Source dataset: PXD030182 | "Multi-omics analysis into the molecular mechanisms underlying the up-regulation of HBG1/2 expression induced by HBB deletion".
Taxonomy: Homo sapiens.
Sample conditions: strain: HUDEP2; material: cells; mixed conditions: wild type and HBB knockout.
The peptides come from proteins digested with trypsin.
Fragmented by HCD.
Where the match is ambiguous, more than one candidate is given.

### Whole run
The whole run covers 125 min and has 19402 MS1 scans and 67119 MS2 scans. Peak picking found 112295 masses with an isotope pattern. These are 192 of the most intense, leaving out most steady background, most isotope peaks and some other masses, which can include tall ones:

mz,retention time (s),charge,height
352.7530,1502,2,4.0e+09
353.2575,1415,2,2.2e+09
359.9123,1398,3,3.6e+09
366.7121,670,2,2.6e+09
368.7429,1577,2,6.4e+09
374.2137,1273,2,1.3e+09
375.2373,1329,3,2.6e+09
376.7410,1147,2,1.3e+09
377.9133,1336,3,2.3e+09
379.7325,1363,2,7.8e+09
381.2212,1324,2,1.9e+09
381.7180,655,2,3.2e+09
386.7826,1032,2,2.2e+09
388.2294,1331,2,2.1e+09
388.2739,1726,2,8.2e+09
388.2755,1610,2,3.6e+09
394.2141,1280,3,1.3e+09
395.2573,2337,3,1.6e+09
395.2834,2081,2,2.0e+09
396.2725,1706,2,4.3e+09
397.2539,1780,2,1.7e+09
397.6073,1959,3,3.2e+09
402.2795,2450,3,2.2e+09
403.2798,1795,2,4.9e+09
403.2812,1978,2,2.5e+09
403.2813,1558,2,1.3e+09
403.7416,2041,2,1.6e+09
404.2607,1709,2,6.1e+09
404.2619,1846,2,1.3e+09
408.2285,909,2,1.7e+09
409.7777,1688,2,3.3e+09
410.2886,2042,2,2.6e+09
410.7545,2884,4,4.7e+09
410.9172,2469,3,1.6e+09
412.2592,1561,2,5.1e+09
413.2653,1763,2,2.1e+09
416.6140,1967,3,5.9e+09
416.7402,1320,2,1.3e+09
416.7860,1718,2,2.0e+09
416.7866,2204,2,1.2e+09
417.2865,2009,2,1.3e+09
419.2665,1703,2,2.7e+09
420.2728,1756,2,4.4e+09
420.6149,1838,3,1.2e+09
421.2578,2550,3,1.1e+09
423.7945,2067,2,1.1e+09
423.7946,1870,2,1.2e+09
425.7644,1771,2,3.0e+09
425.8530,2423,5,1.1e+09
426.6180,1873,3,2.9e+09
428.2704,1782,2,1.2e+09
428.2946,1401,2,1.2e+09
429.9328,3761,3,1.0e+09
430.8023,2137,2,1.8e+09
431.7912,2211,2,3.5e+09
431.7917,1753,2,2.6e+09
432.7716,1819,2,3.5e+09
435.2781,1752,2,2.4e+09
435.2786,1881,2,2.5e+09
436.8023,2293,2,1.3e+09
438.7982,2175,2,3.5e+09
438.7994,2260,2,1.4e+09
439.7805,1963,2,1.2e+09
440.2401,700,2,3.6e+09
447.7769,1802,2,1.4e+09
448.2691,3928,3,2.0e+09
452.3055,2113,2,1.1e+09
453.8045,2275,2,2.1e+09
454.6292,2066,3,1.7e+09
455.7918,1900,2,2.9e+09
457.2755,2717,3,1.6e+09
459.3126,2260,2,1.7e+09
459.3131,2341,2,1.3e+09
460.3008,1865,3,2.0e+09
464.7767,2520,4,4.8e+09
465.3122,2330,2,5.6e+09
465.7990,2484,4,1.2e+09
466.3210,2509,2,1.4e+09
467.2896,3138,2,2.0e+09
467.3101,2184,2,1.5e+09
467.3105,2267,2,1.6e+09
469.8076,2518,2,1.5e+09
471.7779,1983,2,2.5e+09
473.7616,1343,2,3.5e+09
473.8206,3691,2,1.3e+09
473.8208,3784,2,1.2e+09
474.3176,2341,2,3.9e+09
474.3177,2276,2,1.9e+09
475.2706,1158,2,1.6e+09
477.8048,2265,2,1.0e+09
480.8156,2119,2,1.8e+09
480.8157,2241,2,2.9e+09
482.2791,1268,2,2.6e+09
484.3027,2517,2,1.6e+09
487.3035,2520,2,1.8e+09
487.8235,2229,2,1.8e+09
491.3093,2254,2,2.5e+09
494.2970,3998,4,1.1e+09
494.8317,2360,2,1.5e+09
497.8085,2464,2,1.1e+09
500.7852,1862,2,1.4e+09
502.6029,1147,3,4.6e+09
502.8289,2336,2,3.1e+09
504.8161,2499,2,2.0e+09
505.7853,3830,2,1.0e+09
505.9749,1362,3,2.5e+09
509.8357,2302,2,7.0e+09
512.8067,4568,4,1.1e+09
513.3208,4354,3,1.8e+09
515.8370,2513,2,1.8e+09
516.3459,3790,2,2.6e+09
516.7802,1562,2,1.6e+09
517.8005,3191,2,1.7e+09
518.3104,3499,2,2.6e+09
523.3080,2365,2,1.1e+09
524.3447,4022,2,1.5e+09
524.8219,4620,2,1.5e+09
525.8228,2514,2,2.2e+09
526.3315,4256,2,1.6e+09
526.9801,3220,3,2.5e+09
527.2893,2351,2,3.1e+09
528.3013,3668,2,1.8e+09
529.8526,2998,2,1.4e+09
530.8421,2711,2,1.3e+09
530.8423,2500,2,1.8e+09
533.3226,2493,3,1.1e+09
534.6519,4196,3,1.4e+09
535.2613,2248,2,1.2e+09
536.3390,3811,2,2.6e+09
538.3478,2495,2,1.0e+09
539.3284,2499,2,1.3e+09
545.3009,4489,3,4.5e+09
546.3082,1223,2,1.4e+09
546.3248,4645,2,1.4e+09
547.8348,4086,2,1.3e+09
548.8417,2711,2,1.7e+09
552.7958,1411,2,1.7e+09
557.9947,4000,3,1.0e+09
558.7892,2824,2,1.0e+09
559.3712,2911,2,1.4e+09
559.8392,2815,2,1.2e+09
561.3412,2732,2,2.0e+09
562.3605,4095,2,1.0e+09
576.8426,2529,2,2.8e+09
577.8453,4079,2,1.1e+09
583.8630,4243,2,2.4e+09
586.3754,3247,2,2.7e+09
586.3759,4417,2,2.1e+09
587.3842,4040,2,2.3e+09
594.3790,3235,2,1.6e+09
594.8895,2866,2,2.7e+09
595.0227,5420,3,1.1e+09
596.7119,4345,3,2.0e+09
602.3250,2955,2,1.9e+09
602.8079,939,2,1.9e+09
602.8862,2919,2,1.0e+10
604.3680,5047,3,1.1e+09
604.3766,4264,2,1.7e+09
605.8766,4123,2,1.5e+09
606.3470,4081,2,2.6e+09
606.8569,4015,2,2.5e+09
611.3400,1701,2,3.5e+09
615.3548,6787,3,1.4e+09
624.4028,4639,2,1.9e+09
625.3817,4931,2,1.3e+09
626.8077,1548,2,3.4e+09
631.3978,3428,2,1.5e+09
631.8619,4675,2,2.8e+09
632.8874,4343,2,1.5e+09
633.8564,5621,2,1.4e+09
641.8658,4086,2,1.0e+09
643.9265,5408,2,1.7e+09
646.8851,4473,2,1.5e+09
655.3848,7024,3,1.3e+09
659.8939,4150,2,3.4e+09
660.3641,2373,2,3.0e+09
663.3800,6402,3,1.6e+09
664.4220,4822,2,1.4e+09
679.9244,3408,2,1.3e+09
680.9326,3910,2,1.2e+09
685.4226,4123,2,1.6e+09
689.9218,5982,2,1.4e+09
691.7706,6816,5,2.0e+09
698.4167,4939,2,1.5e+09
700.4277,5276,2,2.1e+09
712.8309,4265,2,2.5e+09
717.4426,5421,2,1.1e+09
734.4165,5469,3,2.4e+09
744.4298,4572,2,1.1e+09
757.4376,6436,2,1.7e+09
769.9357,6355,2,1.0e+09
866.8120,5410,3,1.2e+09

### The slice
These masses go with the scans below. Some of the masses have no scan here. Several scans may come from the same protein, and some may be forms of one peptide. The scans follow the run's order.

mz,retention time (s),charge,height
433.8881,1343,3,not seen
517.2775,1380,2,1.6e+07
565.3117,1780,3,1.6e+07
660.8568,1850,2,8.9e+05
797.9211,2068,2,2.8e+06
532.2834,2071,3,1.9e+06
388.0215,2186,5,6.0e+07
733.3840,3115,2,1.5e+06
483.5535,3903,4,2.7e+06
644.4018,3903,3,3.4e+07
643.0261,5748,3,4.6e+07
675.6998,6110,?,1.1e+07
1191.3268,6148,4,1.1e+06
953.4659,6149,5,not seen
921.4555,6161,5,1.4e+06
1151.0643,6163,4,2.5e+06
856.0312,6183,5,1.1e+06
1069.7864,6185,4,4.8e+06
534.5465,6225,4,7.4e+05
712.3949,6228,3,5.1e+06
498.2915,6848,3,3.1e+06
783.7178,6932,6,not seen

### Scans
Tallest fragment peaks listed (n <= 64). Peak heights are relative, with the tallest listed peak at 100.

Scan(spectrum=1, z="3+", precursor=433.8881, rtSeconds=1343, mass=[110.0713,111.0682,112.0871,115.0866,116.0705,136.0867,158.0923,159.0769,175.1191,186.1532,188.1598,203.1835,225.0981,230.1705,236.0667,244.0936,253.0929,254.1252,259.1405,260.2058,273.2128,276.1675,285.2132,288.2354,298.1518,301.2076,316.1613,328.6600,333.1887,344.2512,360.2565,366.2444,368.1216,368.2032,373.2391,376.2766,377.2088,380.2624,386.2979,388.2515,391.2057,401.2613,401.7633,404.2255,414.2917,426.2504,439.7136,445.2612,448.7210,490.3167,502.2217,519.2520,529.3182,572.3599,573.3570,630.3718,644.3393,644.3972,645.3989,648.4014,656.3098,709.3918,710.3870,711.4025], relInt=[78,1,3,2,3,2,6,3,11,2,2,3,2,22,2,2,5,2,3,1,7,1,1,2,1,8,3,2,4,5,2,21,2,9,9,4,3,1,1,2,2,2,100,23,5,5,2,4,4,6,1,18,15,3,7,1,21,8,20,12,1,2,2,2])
Ranking:
#1 [TMT6plex]-ALDDHDAGTR: almost certain
Protein: Mitochondrial dynamics protein MID49 (MIEF2, Q96C03)
Annotation:
immonium H 110.0713
y4 404.2255
intact tag 230.1705
b4 644.3393
y5 519.2520
b3 529.3182
y1 175.1191
b1 301.2076
a1 273.2128
y1-NH3 158.0923
internal DH 253.0929
b2 414.2917
b6++ 448.7210
y3 333.1887
immonium R-NH3 112.0871
y2-NH3 259.1405
internal GT 159.0769
y3-NH3 316.1613
b5++ 391.2057
internal DH-CO 225.0981
y6++ 328.6600
internal DAG 244.0936
b6-H2O++ 439.7136
internal DDH 368.1216
y5-NH3 502.2217
a2 386.2979
y2 276.1675
y6 656.3098

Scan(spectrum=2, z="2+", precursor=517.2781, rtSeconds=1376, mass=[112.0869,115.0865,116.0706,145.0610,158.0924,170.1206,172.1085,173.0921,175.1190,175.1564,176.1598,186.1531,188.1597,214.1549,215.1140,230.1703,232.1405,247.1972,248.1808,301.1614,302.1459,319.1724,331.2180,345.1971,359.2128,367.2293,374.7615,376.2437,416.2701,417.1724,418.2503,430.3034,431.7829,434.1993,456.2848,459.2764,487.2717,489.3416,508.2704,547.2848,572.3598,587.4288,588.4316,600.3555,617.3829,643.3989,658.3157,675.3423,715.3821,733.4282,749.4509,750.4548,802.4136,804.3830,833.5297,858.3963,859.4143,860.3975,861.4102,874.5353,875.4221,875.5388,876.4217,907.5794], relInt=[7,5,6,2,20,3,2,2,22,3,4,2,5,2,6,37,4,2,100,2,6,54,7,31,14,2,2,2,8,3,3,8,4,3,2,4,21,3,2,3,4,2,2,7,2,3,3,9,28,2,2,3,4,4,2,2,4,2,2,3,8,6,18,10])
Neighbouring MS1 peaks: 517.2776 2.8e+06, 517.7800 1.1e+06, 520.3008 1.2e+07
Ranking:
#1 [TMT6plex]-EQLDSGR: almost certain
Protein: Peptidyl-prolyl cis-trans isomerase-like 4 (PPIL4, Q8WUA2)
Annotation:
y3 319.1724
intact tag 230.1703
b4 715.3821
y1 175.1190
b2 487.2717
y1-NH3 158.0924
b1 359.2128
y6 675.3423
immonium R-NH3 112.0869
a1 331.2180
b3 600.3555
y2-NH3 215.1140
y3-NH3 302.1459
b5 802.4136
a3 572.3598
a2 459.2764
y2 232.1405
y4-NH3 417.1724
y5 547.2848
y4 434.1993
y6-NH3 658.3157
internal SG 145.0610
y3-H2O 301.1614
parent-H2O++ 508.2704

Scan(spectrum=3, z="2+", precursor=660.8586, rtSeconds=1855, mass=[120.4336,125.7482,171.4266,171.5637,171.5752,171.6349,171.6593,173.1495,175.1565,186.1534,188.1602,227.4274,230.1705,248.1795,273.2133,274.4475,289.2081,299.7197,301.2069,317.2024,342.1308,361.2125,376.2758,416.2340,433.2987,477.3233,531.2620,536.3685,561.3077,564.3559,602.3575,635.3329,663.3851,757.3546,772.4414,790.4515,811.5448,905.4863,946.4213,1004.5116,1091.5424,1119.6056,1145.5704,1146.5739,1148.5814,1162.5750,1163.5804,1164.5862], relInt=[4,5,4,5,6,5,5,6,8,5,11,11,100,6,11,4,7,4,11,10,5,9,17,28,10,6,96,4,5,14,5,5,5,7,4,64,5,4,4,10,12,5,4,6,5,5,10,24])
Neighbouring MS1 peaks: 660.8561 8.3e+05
Ranking:
#1 [TMT6plex]-ADDPESTK[TMT6plex]: almost certain
Protein: Ubiquitin-protein ligase E3B (UBE3B, Q7Z3V4)
Annotation:
intact tag 230.1705
b3 531.2620
y5 790.4515
b2 416.2340
y1 376.2758
y3 564.3559
b1 301.2069
a1 273.2133
b5 757.3546
y2 477.3233
internal DPE 342.1308
y5-H2O 772.4414
y6 905.4863

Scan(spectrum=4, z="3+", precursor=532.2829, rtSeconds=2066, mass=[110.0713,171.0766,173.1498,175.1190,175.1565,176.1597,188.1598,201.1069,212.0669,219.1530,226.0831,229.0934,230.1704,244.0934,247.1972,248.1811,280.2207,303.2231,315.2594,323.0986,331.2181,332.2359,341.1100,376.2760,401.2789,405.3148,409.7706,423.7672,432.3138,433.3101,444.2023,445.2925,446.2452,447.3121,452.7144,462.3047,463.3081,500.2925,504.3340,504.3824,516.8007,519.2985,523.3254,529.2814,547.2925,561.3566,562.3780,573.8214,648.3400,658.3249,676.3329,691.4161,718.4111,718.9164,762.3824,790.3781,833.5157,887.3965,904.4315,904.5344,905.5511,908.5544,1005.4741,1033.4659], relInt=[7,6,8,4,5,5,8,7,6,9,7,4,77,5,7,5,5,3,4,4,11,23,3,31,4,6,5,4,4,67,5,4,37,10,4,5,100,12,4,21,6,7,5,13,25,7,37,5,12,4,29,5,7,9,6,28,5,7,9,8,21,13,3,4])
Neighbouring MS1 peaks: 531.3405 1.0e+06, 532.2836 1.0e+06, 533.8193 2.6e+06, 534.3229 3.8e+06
Ranking:
#1 [TMT6plex]-TDTENNEVSK[TMT6plex]: almost certain
Protein: E3 SUMO-protein ligase KIAA1586 (KIAA1586, Q9HCI6)
Annotation:
y2 463.3081
intact tag 230.1704
b2 446.2452
y3 562.3780
y1 376.2760
b4 676.3329
b5 790.3781
b3 547.2925
b3-H2O 529.2814
a4 648.3400
b1 331.2181
internal EN-H2O 226.0831
a3 519.2985
b6-NH3 887.3965
a5 762.3824
internal EN 244.0934
y4 691.4161
b7 1033.4659
y2-H2O 445.2925
b4-H2O 658.3249
internal NN 229.0934
a1 303.2231
a7 1005.4741

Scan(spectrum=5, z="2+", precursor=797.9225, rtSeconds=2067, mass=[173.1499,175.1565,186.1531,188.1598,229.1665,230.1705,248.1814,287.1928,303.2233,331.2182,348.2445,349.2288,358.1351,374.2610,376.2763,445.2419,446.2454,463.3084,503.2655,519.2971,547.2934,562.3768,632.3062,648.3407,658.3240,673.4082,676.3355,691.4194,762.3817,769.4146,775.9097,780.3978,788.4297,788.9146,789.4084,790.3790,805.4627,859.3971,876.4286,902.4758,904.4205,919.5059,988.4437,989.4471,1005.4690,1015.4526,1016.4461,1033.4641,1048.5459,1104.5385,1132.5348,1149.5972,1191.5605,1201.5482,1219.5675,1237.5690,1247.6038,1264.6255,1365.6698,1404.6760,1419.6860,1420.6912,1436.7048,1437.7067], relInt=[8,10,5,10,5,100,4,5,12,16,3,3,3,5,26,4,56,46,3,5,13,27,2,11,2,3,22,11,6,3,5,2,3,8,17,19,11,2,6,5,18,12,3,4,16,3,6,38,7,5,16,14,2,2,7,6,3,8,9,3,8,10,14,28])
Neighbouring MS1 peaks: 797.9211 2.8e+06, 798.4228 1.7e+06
The same neutral mass as scan 4, at another charge and at about the same time. Shared peaks include scan 4's b3, b4, b5, b7, y1, y2, y3 and y4.
Ranking:
#1 [TMT6plex]-TDTENNEVSK[TMT6plex]: almost certain
Protein: E3 SUMO-protein ligase KIAA1586 (KIAA1586, Q9HCI6)
Annotation:
intact tag 230.1705
b2 446.2454
y2 463.3084
b7 1033.4641
y3 562.3768
y1 376.2763
b4 676.3355
b5 790.3790
b6 904.4205
parent-NH3++ 789.4084
b8 1132.5348
b1 331.2182
a7 1005.4690
y8 1149.5972
b3 547.2934
y6 919.5059
a1 303.2233
y4 691.4194
a4 648.3407
y5 805.4627
parent-H2O++ 788.9146
y9 1264.6255
y7 1048.5459
b9 1219.5675
a6 876.4286
b7-NH3 1016.4461
a5 762.3817
a8 1104.5385
a3 519.2971
y6-NH3 902.4758
internal ENN 358.1351
b7-H2O 1015.4526
y4-H2O 673.4082
y5-NH3 788.4297
y9-NH3 1247.6038
b4-H2O 658.3240
b9-H2O 1201.5482

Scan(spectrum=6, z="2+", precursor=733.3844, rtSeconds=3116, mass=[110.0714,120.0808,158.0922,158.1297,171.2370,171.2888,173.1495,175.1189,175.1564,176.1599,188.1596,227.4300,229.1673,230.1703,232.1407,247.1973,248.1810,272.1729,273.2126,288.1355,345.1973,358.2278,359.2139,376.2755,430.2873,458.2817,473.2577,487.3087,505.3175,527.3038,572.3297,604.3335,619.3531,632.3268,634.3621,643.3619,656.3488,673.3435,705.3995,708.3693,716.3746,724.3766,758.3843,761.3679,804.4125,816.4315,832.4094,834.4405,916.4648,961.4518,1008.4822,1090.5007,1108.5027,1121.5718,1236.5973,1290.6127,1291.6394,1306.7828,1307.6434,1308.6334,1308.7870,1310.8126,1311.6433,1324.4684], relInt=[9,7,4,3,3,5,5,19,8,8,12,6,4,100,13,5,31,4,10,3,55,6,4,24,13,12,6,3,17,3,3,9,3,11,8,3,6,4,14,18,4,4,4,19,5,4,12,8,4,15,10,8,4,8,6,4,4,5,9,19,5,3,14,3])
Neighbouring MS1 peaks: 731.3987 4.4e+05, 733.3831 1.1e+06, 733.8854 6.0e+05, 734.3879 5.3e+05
Ranking:
#1 [+229.1629]-DLC[+71.0371]EAEEK[+229.1629]: highly likely
Protein: Sec1 family domain-containing protein 2 (SCFD2, Q8WU76)
Annotation:
intact tag 230.1703
b1 345.1973
y1 376.2755
b4 761.3679
y2 505.3175
b6 961.4518
y4 705.3995
a2 430.2873
b2 458.2817
b5 832.4094
b3 632.3268
y6 1008.4822
a3 604.3335
y5 834.4405
y3 634.3621
b7 1090.5007
y7 1121.5718
a5 804.4125
y5-H2O 816.4315
parent-H2O++ 724.3766
y2-H2O 487.3087

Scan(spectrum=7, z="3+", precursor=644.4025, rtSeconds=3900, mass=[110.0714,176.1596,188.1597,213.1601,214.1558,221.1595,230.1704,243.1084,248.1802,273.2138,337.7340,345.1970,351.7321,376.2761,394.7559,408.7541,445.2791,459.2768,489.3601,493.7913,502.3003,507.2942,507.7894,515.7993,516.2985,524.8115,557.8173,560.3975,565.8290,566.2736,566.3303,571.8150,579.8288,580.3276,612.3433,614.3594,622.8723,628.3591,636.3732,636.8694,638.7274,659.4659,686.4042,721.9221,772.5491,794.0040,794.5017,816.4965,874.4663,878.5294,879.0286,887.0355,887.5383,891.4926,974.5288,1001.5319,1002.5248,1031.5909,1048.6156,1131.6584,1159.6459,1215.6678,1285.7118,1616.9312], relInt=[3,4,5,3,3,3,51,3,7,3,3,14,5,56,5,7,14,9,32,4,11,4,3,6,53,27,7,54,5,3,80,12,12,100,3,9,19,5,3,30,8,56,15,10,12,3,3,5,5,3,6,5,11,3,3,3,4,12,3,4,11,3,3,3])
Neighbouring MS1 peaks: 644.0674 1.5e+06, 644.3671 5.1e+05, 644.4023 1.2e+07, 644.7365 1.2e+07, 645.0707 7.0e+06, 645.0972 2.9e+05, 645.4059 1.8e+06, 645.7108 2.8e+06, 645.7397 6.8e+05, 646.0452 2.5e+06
Ranking:
#1 [TMT6plex]-DK[TMT6plex]NTNQIVAIK[TMT6plex]: almost certain
Protein: Cyclin-dependent kinase 7 (CDK7, P50613)
Annotation:
b6++ 580.3276
y4 659.4659
y1 376.2761
y3 560.3975
b5++ 516.2985
intact tag 230.1704
y2 489.3601
b7++ 636.8694
b8++ 686.4042
b1 345.1970
b6-NH3++ 571.8150
b5 1031.5909
y5 772.5491
b6 1159.6459
b9++ 721.9221
b4++ 459.2768
parent-NH3+++ 638.7274
b3++ 408.7541
b7-NH3++ 628.3591
b2++ 351.7321
b3 816.4965
a6 1131.6584
b5-H2O++ 507.2942
b5-NH3++ 507.7894
y10++ M+1 794.5017
internal NQ 243.1084
y10++ 794.0040
internal IV 213.1601

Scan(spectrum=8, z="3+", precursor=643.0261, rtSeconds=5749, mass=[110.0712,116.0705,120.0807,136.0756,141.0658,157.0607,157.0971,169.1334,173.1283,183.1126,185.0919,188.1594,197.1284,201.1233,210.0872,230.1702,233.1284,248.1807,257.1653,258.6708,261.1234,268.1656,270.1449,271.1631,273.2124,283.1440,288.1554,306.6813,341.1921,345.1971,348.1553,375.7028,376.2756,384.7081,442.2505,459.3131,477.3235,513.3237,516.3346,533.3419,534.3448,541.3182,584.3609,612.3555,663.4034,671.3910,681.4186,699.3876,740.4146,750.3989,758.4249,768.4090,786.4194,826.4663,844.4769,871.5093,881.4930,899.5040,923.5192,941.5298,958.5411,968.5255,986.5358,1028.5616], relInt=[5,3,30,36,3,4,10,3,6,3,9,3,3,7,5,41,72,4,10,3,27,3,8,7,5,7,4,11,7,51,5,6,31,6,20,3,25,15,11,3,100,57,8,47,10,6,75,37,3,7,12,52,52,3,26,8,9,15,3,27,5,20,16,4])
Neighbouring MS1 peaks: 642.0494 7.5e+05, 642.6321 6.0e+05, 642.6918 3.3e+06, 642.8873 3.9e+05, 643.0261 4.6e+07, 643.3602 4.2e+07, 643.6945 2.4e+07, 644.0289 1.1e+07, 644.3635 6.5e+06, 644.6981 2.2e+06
Ranking:
#1 [TMT6plex]-DPVASSLSPYFGTK[TMT6plex]: almost certain
Protein: Multiple inositol polyphosphate phosphatase 1 (MINPP1, Q9UNW1)
Annotation:
y3 534.3448
y4 681.4186
internal PY-CO 233.1284
b3 541.3182
b6-H2O 768.4090
b6 786.4194
b1 345.1971
b4 612.3555
intact tag 230.1702
b5 699.3876
immonium Y 136.0756
y1 376.2756
immonium F 120.0807
internal PY 261.1234
y6 941.5298
y5 844.4769
y2 477.3235
b2 442.2505
b8-H2O 968.5255
b8 986.5358
a3 513.3237
b7 899.5040
a6 758.4249
y3-H2O 516.3346
y4-H2O 663.4034
internal SP-CO 157.0971
internal SP 185.0919
b7-H2O 881.4930
a4 584.3609
a7 871.5093
internal SSL-H2O 270.1449
internal SL 201.1233
internal SL-CO 173.1283
a5 671.3910
a8 958.5411
internal SPY 348.1553
y7 1028.5616
internal SSL 288.1554
y5-H2O 826.4663
y6-H2O 923.5192
y2-H2O 459.3131
internal PV-CO 169.1334
internal PV 197.1284
internal SL-H2O 183.1126
internal PVA 268.1656
y3-H2O++ 258.6708

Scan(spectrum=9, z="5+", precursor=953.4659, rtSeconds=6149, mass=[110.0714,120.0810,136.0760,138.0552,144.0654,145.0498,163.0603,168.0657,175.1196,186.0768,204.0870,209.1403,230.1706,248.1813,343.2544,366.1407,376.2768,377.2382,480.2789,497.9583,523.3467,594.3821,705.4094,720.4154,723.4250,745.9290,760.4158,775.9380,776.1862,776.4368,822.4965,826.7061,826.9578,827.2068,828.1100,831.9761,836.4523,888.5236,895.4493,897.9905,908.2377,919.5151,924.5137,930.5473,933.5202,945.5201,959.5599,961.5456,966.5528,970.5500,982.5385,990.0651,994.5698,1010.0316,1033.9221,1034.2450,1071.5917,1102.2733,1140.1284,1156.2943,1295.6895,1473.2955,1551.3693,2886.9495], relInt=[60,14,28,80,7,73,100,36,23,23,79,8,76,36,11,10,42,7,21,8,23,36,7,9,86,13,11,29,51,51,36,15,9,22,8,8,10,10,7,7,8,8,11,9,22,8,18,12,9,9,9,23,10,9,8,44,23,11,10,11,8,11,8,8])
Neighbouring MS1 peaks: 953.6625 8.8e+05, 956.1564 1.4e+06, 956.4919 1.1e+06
Ranking:
#1 [TMT6plex]-FLTEVEK[TMT6plex]N[Glycan:HexNAc2Hex9]ATALYHVEAFK[TMT6plex] at M+1: highly likely
Protein: Multiple inositol polyphosphate phosphatase 1 (MINPP1, Q9UNW1)
Annotation:
y4 723.4250
HexNAc fragment 138.0552
HexNAc 204.0870
intact tag 230.1706
immonium H 110.0714
Y1++++ M+2 776.4368
Y1++++ M+1 776.1862
Y1+++ 1034.2450
y1 376.2768
HexNAc-2H2O 168.0657
y5 822.4965
y3 594.3821
Y1++++ 775.9380
immonium Y 136.0760
HexNAc-H2O 186.0768
y2 523.3467
Y2++++ M+2 827.2068
y6++ 480.2789
y6 959.5599
Y2++++ 826.7061
immonium F 120.0810
b9++ 745.9290
b13-NH3++ 961.5456
HexHexNAc 366.1407
b12++ 888.5236
Y2++++ M+1 826.9578
b4 720.4154
y13-H2O++ 966.5528
b11++ 831.9761
b1 377.2382
HexNAc fragment 144.0654
y4-H2O 705.4094

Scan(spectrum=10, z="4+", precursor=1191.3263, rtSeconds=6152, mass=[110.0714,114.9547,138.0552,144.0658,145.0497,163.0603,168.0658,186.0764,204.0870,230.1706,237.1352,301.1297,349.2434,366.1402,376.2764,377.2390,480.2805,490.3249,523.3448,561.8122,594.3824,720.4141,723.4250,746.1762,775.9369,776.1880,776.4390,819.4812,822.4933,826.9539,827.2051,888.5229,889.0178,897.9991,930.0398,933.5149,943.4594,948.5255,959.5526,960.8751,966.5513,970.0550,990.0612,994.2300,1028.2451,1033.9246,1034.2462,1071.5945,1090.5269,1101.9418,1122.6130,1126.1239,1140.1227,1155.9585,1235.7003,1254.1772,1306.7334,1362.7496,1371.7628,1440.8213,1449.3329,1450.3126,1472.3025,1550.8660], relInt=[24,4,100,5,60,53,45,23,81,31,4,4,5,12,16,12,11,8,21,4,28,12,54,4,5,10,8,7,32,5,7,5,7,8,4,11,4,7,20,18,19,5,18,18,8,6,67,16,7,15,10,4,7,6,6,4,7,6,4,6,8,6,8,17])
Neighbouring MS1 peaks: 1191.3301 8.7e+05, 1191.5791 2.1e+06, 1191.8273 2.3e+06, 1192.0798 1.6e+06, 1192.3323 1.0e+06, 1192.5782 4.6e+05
Ranking:
#1 [TMT6plex]-FLTEVEK[TMT6plex]N[Glycan:HexNAc2Hex9]ATALYHVEAFK[TMT6plex]: highly likely
Protein: Multiple inositol polyphosphate phosphatase 1 (MINPP1, Q9UNW1)
Annotation:
HexNAc fragment 138.0552
HexNAc 204.0870
Y1+++ 1034.2462
y4 723.4250
HexNAc-2H2O 168.0658
y5 822.4933
intact tag 230.1706
y3 594.3824
immonium H 110.0714
HexNAc-H2O 186.0764
y2 523.3448
y6 959.5526
Y1++ 1550.8660
y1 376.2764
Y2+++ 1101.9418
HexHexNAc 366.1402
b4 720.4141
b1 377.2390
y6++ 480.2805
Y1++++ M+1 776.1880
y7 1122.6130
Y0++ 1449.3329
Y1++++ M+2 776.4390
b2 490.3249
b5 819.4812
b12++ M+1 889.0178
b6 948.5255
y9 1306.7334
Y3+++ 1155.9585
y8 1235.7003
b12++ 888.5229
a1 349.2434
Y1++++ 775.9369
HexNAc fragment 144.0658
b13++ 970.0550
internal YH 301.1297
y7++ 561.8122
internal HV 237.1352

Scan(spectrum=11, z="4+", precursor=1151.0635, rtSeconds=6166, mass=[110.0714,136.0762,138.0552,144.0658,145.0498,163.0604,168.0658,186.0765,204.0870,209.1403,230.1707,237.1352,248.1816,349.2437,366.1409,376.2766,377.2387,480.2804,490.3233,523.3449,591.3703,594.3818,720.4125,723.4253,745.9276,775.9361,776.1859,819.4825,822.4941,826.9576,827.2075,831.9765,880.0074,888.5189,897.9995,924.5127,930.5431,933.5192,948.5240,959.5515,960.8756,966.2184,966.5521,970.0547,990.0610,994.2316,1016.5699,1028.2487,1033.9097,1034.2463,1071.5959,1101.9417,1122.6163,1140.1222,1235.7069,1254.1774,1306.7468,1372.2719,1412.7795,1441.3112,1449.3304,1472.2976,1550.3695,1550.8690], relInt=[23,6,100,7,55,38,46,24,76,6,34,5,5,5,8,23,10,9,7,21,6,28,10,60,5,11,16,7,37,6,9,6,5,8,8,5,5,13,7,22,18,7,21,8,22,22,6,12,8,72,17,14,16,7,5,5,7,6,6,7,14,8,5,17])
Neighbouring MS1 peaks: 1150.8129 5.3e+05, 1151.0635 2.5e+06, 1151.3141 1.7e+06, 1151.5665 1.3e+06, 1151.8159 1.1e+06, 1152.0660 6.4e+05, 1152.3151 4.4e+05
Ranking:
#1 [TMT6plex]-FLTEVEK[TMT6plex]N[Glycan:HexNAc2Hex8]ATALYHVEAFK[TMT6plex] at M+1: highly likely
Protein: Multiple inositol polyphosphate phosphatase 1 (MINPP1, Q9UNW1)
Annotation:
HexNAc fragment 138.0552
HexNAc 204.0870
Y1+++ 1034.2463
y4 723.4253
HexNAc-2H2O 168.0658
y5 822.4941
intact tag 230.1707
y3 594.3818
HexNAc-H2O 186.0765
y1 376.2766
immonium H 110.0714
y6 959.5515
y13-H2O++ 966.5521
y2 523.3449
Y1++ 1550.8690
Y1++++ M+1 776.1859
y7 1122.6163
Y0++ 1449.3304
Y2+++ 1101.9417
Y1++++ 775.9361
b1 377.2387
b4 720.4125
y6++ 480.2804
HexHexNAc 366.1409
b13++ 970.0547
b12++ 888.5189
b5 819.4825
y9 1306.7468
HexNAc fragment 144.0658
b2 490.3233
b6 948.5240
b3 591.3703
immonium Y 136.0762
b11++ 831.9765
internal HV-CO 209.1403
internal HV 237.1352
a1 349.2437
b12-NH3++ 880.0074
y8 1235.7069

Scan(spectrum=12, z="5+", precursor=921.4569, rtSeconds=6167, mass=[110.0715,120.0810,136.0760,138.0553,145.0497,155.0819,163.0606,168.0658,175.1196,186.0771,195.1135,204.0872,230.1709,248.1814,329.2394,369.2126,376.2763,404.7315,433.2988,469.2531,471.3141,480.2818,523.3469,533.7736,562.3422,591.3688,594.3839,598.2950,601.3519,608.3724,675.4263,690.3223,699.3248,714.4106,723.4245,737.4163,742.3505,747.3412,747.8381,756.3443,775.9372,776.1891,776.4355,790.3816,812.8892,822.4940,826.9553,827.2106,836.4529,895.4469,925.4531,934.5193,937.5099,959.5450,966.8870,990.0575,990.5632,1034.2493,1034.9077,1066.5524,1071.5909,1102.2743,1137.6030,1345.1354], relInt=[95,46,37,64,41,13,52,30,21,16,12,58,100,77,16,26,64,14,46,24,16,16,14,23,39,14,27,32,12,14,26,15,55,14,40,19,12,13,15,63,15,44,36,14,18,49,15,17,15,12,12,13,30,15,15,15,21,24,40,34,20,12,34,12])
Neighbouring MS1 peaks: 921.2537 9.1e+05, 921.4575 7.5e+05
Ranking: unassigned

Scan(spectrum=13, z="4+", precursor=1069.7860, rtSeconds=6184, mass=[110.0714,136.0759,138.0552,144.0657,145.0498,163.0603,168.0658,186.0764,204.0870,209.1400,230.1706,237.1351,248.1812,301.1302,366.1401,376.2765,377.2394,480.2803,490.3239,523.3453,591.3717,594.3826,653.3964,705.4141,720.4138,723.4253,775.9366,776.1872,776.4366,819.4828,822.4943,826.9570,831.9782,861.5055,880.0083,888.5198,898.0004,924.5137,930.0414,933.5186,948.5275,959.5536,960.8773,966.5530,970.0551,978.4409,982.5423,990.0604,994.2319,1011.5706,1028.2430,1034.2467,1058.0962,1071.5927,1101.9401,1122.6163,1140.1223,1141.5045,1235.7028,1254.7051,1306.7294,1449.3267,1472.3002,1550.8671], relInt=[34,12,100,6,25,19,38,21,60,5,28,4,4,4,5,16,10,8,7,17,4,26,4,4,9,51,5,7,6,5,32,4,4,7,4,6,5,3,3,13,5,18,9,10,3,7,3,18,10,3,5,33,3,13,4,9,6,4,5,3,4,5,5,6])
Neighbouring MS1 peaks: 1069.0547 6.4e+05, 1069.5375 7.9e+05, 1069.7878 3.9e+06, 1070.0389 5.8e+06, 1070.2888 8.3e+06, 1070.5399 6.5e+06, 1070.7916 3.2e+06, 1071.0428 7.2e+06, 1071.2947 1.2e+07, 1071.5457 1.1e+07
Ranking:
#1 [TMT6plex]-FLTEVEK[TMT6plex]N[Glycan:HexNAc2Hex6]ATALYHVEAFK[TMT6plex]: highly likely
Protein: Multiple inositol polyphosphate phosphatase 1 (MINPP1, Q9UNW1)
Annotation:
HexNAc fragment 138.0552
HexNAc 204.0870
y4 723.4253
HexNAc-2H2O 168.0658
immonium H 110.0714
Y1+++ 1034.2467
y5 822.4943
intact tag 230.1706
y3 594.3826
HexNAc-H2O 186.0764
y6 959.5536
y2 523.3453
y1 376.2765
immonium Y 136.0759
y13-H2O++ 966.5530
b1 377.2394
b4 720.4138
y7 1122.6163
y6++ 480.2803
b2 490.3239
Y1++++ M+1 776.1872
Y1++ 1550.8671
Y1++++ M+2 776.4366
b12++ 888.5198
HexNAc fragment 144.0657
b6 948.5275
Y0++ 1449.3267
y8 1235.7028
internal HV-CO 209.1400
HexHexNAc 366.1401
Y1++++ 775.9366
b5 819.4828
b11++ 831.9782
Y2+++ 1101.9401
internal HV 237.1351
y9 1306.7294
internal YH 301.1302
b3 591.3717
b12-NH3++ 880.0083
y4-H2O 705.4141
b7++ 653.3964
b13++ 970.0551

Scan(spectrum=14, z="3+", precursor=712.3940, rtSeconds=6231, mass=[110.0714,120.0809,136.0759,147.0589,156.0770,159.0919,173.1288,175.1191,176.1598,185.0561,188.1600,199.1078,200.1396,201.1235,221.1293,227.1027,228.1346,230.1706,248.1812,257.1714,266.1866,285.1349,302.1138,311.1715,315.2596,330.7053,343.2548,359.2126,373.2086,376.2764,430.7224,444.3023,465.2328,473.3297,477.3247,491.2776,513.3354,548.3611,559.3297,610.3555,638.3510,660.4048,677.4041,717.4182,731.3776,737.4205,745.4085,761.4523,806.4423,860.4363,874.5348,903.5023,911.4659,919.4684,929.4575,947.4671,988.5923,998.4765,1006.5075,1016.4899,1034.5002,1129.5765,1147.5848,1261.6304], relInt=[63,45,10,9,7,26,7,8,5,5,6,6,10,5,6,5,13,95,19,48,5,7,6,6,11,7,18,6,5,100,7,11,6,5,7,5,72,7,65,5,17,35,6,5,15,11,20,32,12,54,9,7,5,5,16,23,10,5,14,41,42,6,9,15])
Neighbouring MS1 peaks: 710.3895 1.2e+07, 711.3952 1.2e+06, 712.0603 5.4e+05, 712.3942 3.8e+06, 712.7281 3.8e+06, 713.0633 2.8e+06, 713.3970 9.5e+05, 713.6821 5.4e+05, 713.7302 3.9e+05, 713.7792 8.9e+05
Ranking:
#1 [TMT6plex]-ITDWDSSINLTFHK[TMT6plex]: almost certain
Protein: Sec1 family domain-containing protein 2 (SCFD2, Q8WU76)
Annotation:
y1 376.2764
intact tag 230.1706
y2 513.3354
b3 559.3297
immonium H 110.0714
b5 860.4363
y2++ 257.1714
immonium F 120.0809
b7 1034.5002
b7-H2O 1016.4899
y3 660.4048
y4 761.4523
immonium W 159.0919
b6 947.4671
b4 745.4085
b1 343.2548
b6-H2O 929.4575
b9 1261.6304
a7 1006.5075
internal IN 228.1346
b2 444.3023
a1 315.2596
internal IN-CO 200.1396
y5 874.5348
b8 1147.5848
internal SI-CO 173.1288
y3++ 330.7053
internal FH 285.1349
b8-H2O 1129.5765
internal DW 302.1138
internal SI 201.1235
a4 717.4182
a6 919.4684

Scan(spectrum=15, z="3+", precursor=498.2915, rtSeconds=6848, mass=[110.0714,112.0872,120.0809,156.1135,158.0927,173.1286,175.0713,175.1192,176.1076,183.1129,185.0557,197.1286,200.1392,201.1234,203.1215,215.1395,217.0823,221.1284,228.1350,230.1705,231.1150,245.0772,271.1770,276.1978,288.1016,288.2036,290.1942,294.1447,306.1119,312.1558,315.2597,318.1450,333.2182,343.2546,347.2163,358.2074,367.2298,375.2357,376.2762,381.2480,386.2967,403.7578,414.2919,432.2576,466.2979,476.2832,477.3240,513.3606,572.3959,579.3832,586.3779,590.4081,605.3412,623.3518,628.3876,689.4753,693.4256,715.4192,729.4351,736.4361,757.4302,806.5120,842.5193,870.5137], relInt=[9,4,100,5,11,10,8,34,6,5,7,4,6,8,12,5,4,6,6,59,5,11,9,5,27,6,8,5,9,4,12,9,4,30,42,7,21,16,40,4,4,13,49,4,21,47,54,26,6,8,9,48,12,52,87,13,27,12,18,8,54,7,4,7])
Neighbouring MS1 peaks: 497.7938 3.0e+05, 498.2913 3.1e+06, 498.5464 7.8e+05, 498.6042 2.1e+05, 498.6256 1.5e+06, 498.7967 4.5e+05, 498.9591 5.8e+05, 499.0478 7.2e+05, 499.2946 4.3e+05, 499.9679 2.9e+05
Ranking:
#1 [TMT6plex]-IAVDELFTSLR: almost certain
Protein: Sec1 family domain-containing protein 2 (SCFD2, Q8WU76)
Annotation:
immonium F 120.0809
b4 628.3876
intact tag 230.1705
b5 757.4302
y5 623.3518
b2 414.2919
y4 476.2832
y1 175.1192
b1 343.2546
b3 513.3606
a5 729.4351
y3 375.2357
y5-H2O 605.3412
a1 315.2597
internal DE 245.0772
y1-NH3 158.0927
internal SL-CO 173.1286
y2-NH3 271.1770
y6 736.4361
internal SL 201.1234
b6 870.5137
y3-NH3 358.2074
y2 288.2036
internal SL-H2O 183.1129
a2 386.2967
a6 842.5193
internal DE-CO 217.0823
immonium R-NH3 112.0872

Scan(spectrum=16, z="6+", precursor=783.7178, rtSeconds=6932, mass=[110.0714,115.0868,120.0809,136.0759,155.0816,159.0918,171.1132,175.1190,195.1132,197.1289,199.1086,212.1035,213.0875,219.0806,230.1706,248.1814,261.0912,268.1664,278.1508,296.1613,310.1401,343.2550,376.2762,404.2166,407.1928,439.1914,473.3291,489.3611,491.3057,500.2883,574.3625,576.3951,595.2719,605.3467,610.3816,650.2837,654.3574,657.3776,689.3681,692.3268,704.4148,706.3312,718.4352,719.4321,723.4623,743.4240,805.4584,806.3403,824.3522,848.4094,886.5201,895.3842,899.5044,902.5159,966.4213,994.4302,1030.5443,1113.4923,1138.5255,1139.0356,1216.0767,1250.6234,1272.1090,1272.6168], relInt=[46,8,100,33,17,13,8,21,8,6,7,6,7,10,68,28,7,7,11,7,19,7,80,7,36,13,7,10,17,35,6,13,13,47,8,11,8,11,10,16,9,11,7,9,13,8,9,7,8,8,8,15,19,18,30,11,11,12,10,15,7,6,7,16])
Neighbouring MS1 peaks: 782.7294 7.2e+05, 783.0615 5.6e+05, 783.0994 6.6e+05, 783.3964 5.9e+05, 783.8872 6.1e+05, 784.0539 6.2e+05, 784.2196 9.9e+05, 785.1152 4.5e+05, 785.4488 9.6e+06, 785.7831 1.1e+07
Ranking:
#1 [+229.1629]-C[+71.0371]MDSSAAFLQGLWQHYHPGLPPPDVADMEFGPPTVNDK[+229.1629]: highly likely
Protein: Multiple inositol polyphosphate phosphatase 1 (MINPP1, Q9UNW1)
Annotation:
immonium F 120.0809
y1 376.2762
intact tag 230.1706
y3 605.3467
immonium H 110.0714
internal PPPD 407.1928
y7++ 500.2883
immonium Y 136.0759
b7 966.4213
internal PPD 310.1401
y6 902.5159
y2 491.3057
internal PG 155.0816
b20++ M+1 1272.6168
b17++ M+1 1139.0356
b6 895.3842
immonium W 159.0918
internal PPDVAD 595.2719
b8 1113.4923
internal PPT-H2O 278.1508
b3 650.2837
b17++ 1138.5255
y4 704.4148
y5 805.4584
internal GL 171.1132
b20+++ 848.4094
b5 824.3522
internal PP 195.1132
b5-H2O 806.3403
internal PPT 296.1613
internal PT 199.1086
b1 404.2166
internal PD 213.0875
internal PGL 268.1664
b20++ 1272.1090
internal ME 261.0912

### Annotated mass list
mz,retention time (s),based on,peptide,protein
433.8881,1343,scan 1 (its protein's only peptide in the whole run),[TMT6plex]-ALDDHDAGTR,MIEF2 (rests on one peptide)
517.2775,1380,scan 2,[TMT6plex]-EQLDSGR,PPIL4
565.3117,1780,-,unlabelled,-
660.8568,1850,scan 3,[TMT6plex]-ADDPESTK[TMT6plex],UBE3B
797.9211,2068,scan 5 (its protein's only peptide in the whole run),[TMT6plex]-TDTENNEVSK[TMT6plex],KIAA1586 (rests on one peptide)
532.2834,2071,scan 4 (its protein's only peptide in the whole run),[TMT6plex]-TDTENNEVSK[TMT6plex],KIAA1586 (rests on one peptide)
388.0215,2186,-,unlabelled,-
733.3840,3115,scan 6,[+229.1629]-DLC[+71.0371]EAEEK[+229.1629],SCFD2
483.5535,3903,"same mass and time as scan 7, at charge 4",[TMT6plex]-DK[TMT6plex]NTNQIVAIK[TMT6plex],CDK7
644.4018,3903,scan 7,[TMT6plex]-DK[TMT6plex]NTNQIVAIK[TMT6plex],CDK7
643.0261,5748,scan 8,[TMT6plex]-DPVASSLSPYFGTK[TMT6plex],MINPP1
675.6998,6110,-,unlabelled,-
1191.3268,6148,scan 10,[TMT6plex]-FLTEVEK[TMT6plex]N[Glycan:HexNAc2Hex9]ATALYHVEAFK[TMT6plex],MINPP1
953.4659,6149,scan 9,[TMT6plex]-FLTEVEK[TMT6plex]N[Glycan:HexNAc2Hex9]ATALYHVEAFK[TMT6plex] at M+1,MINPP1
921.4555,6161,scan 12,unlabelled,-
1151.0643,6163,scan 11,[TMT6plex]-FLTEVEK[TMT6plex]N[Glycan:HexNAc2Hex8]ATALYHVEAFK[TMT6plex] at M+1,MINPP1
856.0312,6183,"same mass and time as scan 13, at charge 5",[TMT6plex]-FLTEVEK[TMT6plex]N[Glycan:HexNAc2Hex6]ATALYHVEAFK[TMT6plex],MINPP1
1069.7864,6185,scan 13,[TMT6plex]-FLTEVEK[TMT6plex]N[Glycan:HexNAc2Hex6]ATALYHVEAFK[TMT6plex],MINPP1
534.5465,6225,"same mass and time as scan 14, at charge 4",[TMT6plex]-ITDWDSSINLTFHK[TMT6plex],SCFD2
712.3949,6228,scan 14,[TMT6plex]-ITDWDSSINLTFHK[TMT6plex],SCFD2
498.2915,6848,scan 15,[TMT6plex]-IAVDELFTSLR,SCFD2
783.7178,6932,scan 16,[+229.1629]-C[+71.0371]MDSSAAFLQGLWQHYHPGLPPPDVADMEFGPPTVNDK[+229.1629],MINPP1

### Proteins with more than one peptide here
- Scans 6, 14 and 15: 3 peptides of Sec1 family domain-containing protein 2 (SCFD2, Q8WU76). These scans cover residues 490-497, 519-532 and 535-545 of its 684 residues.
- Scans 8, 9, 10, 11, 13 and 16: 3 peptides of Multiple inositol polyphosphate phosphatase 1 (MINPP1, Q9UNW1). These scans cover residues 37-50, 187-224 and 235-253 of its 487 residues.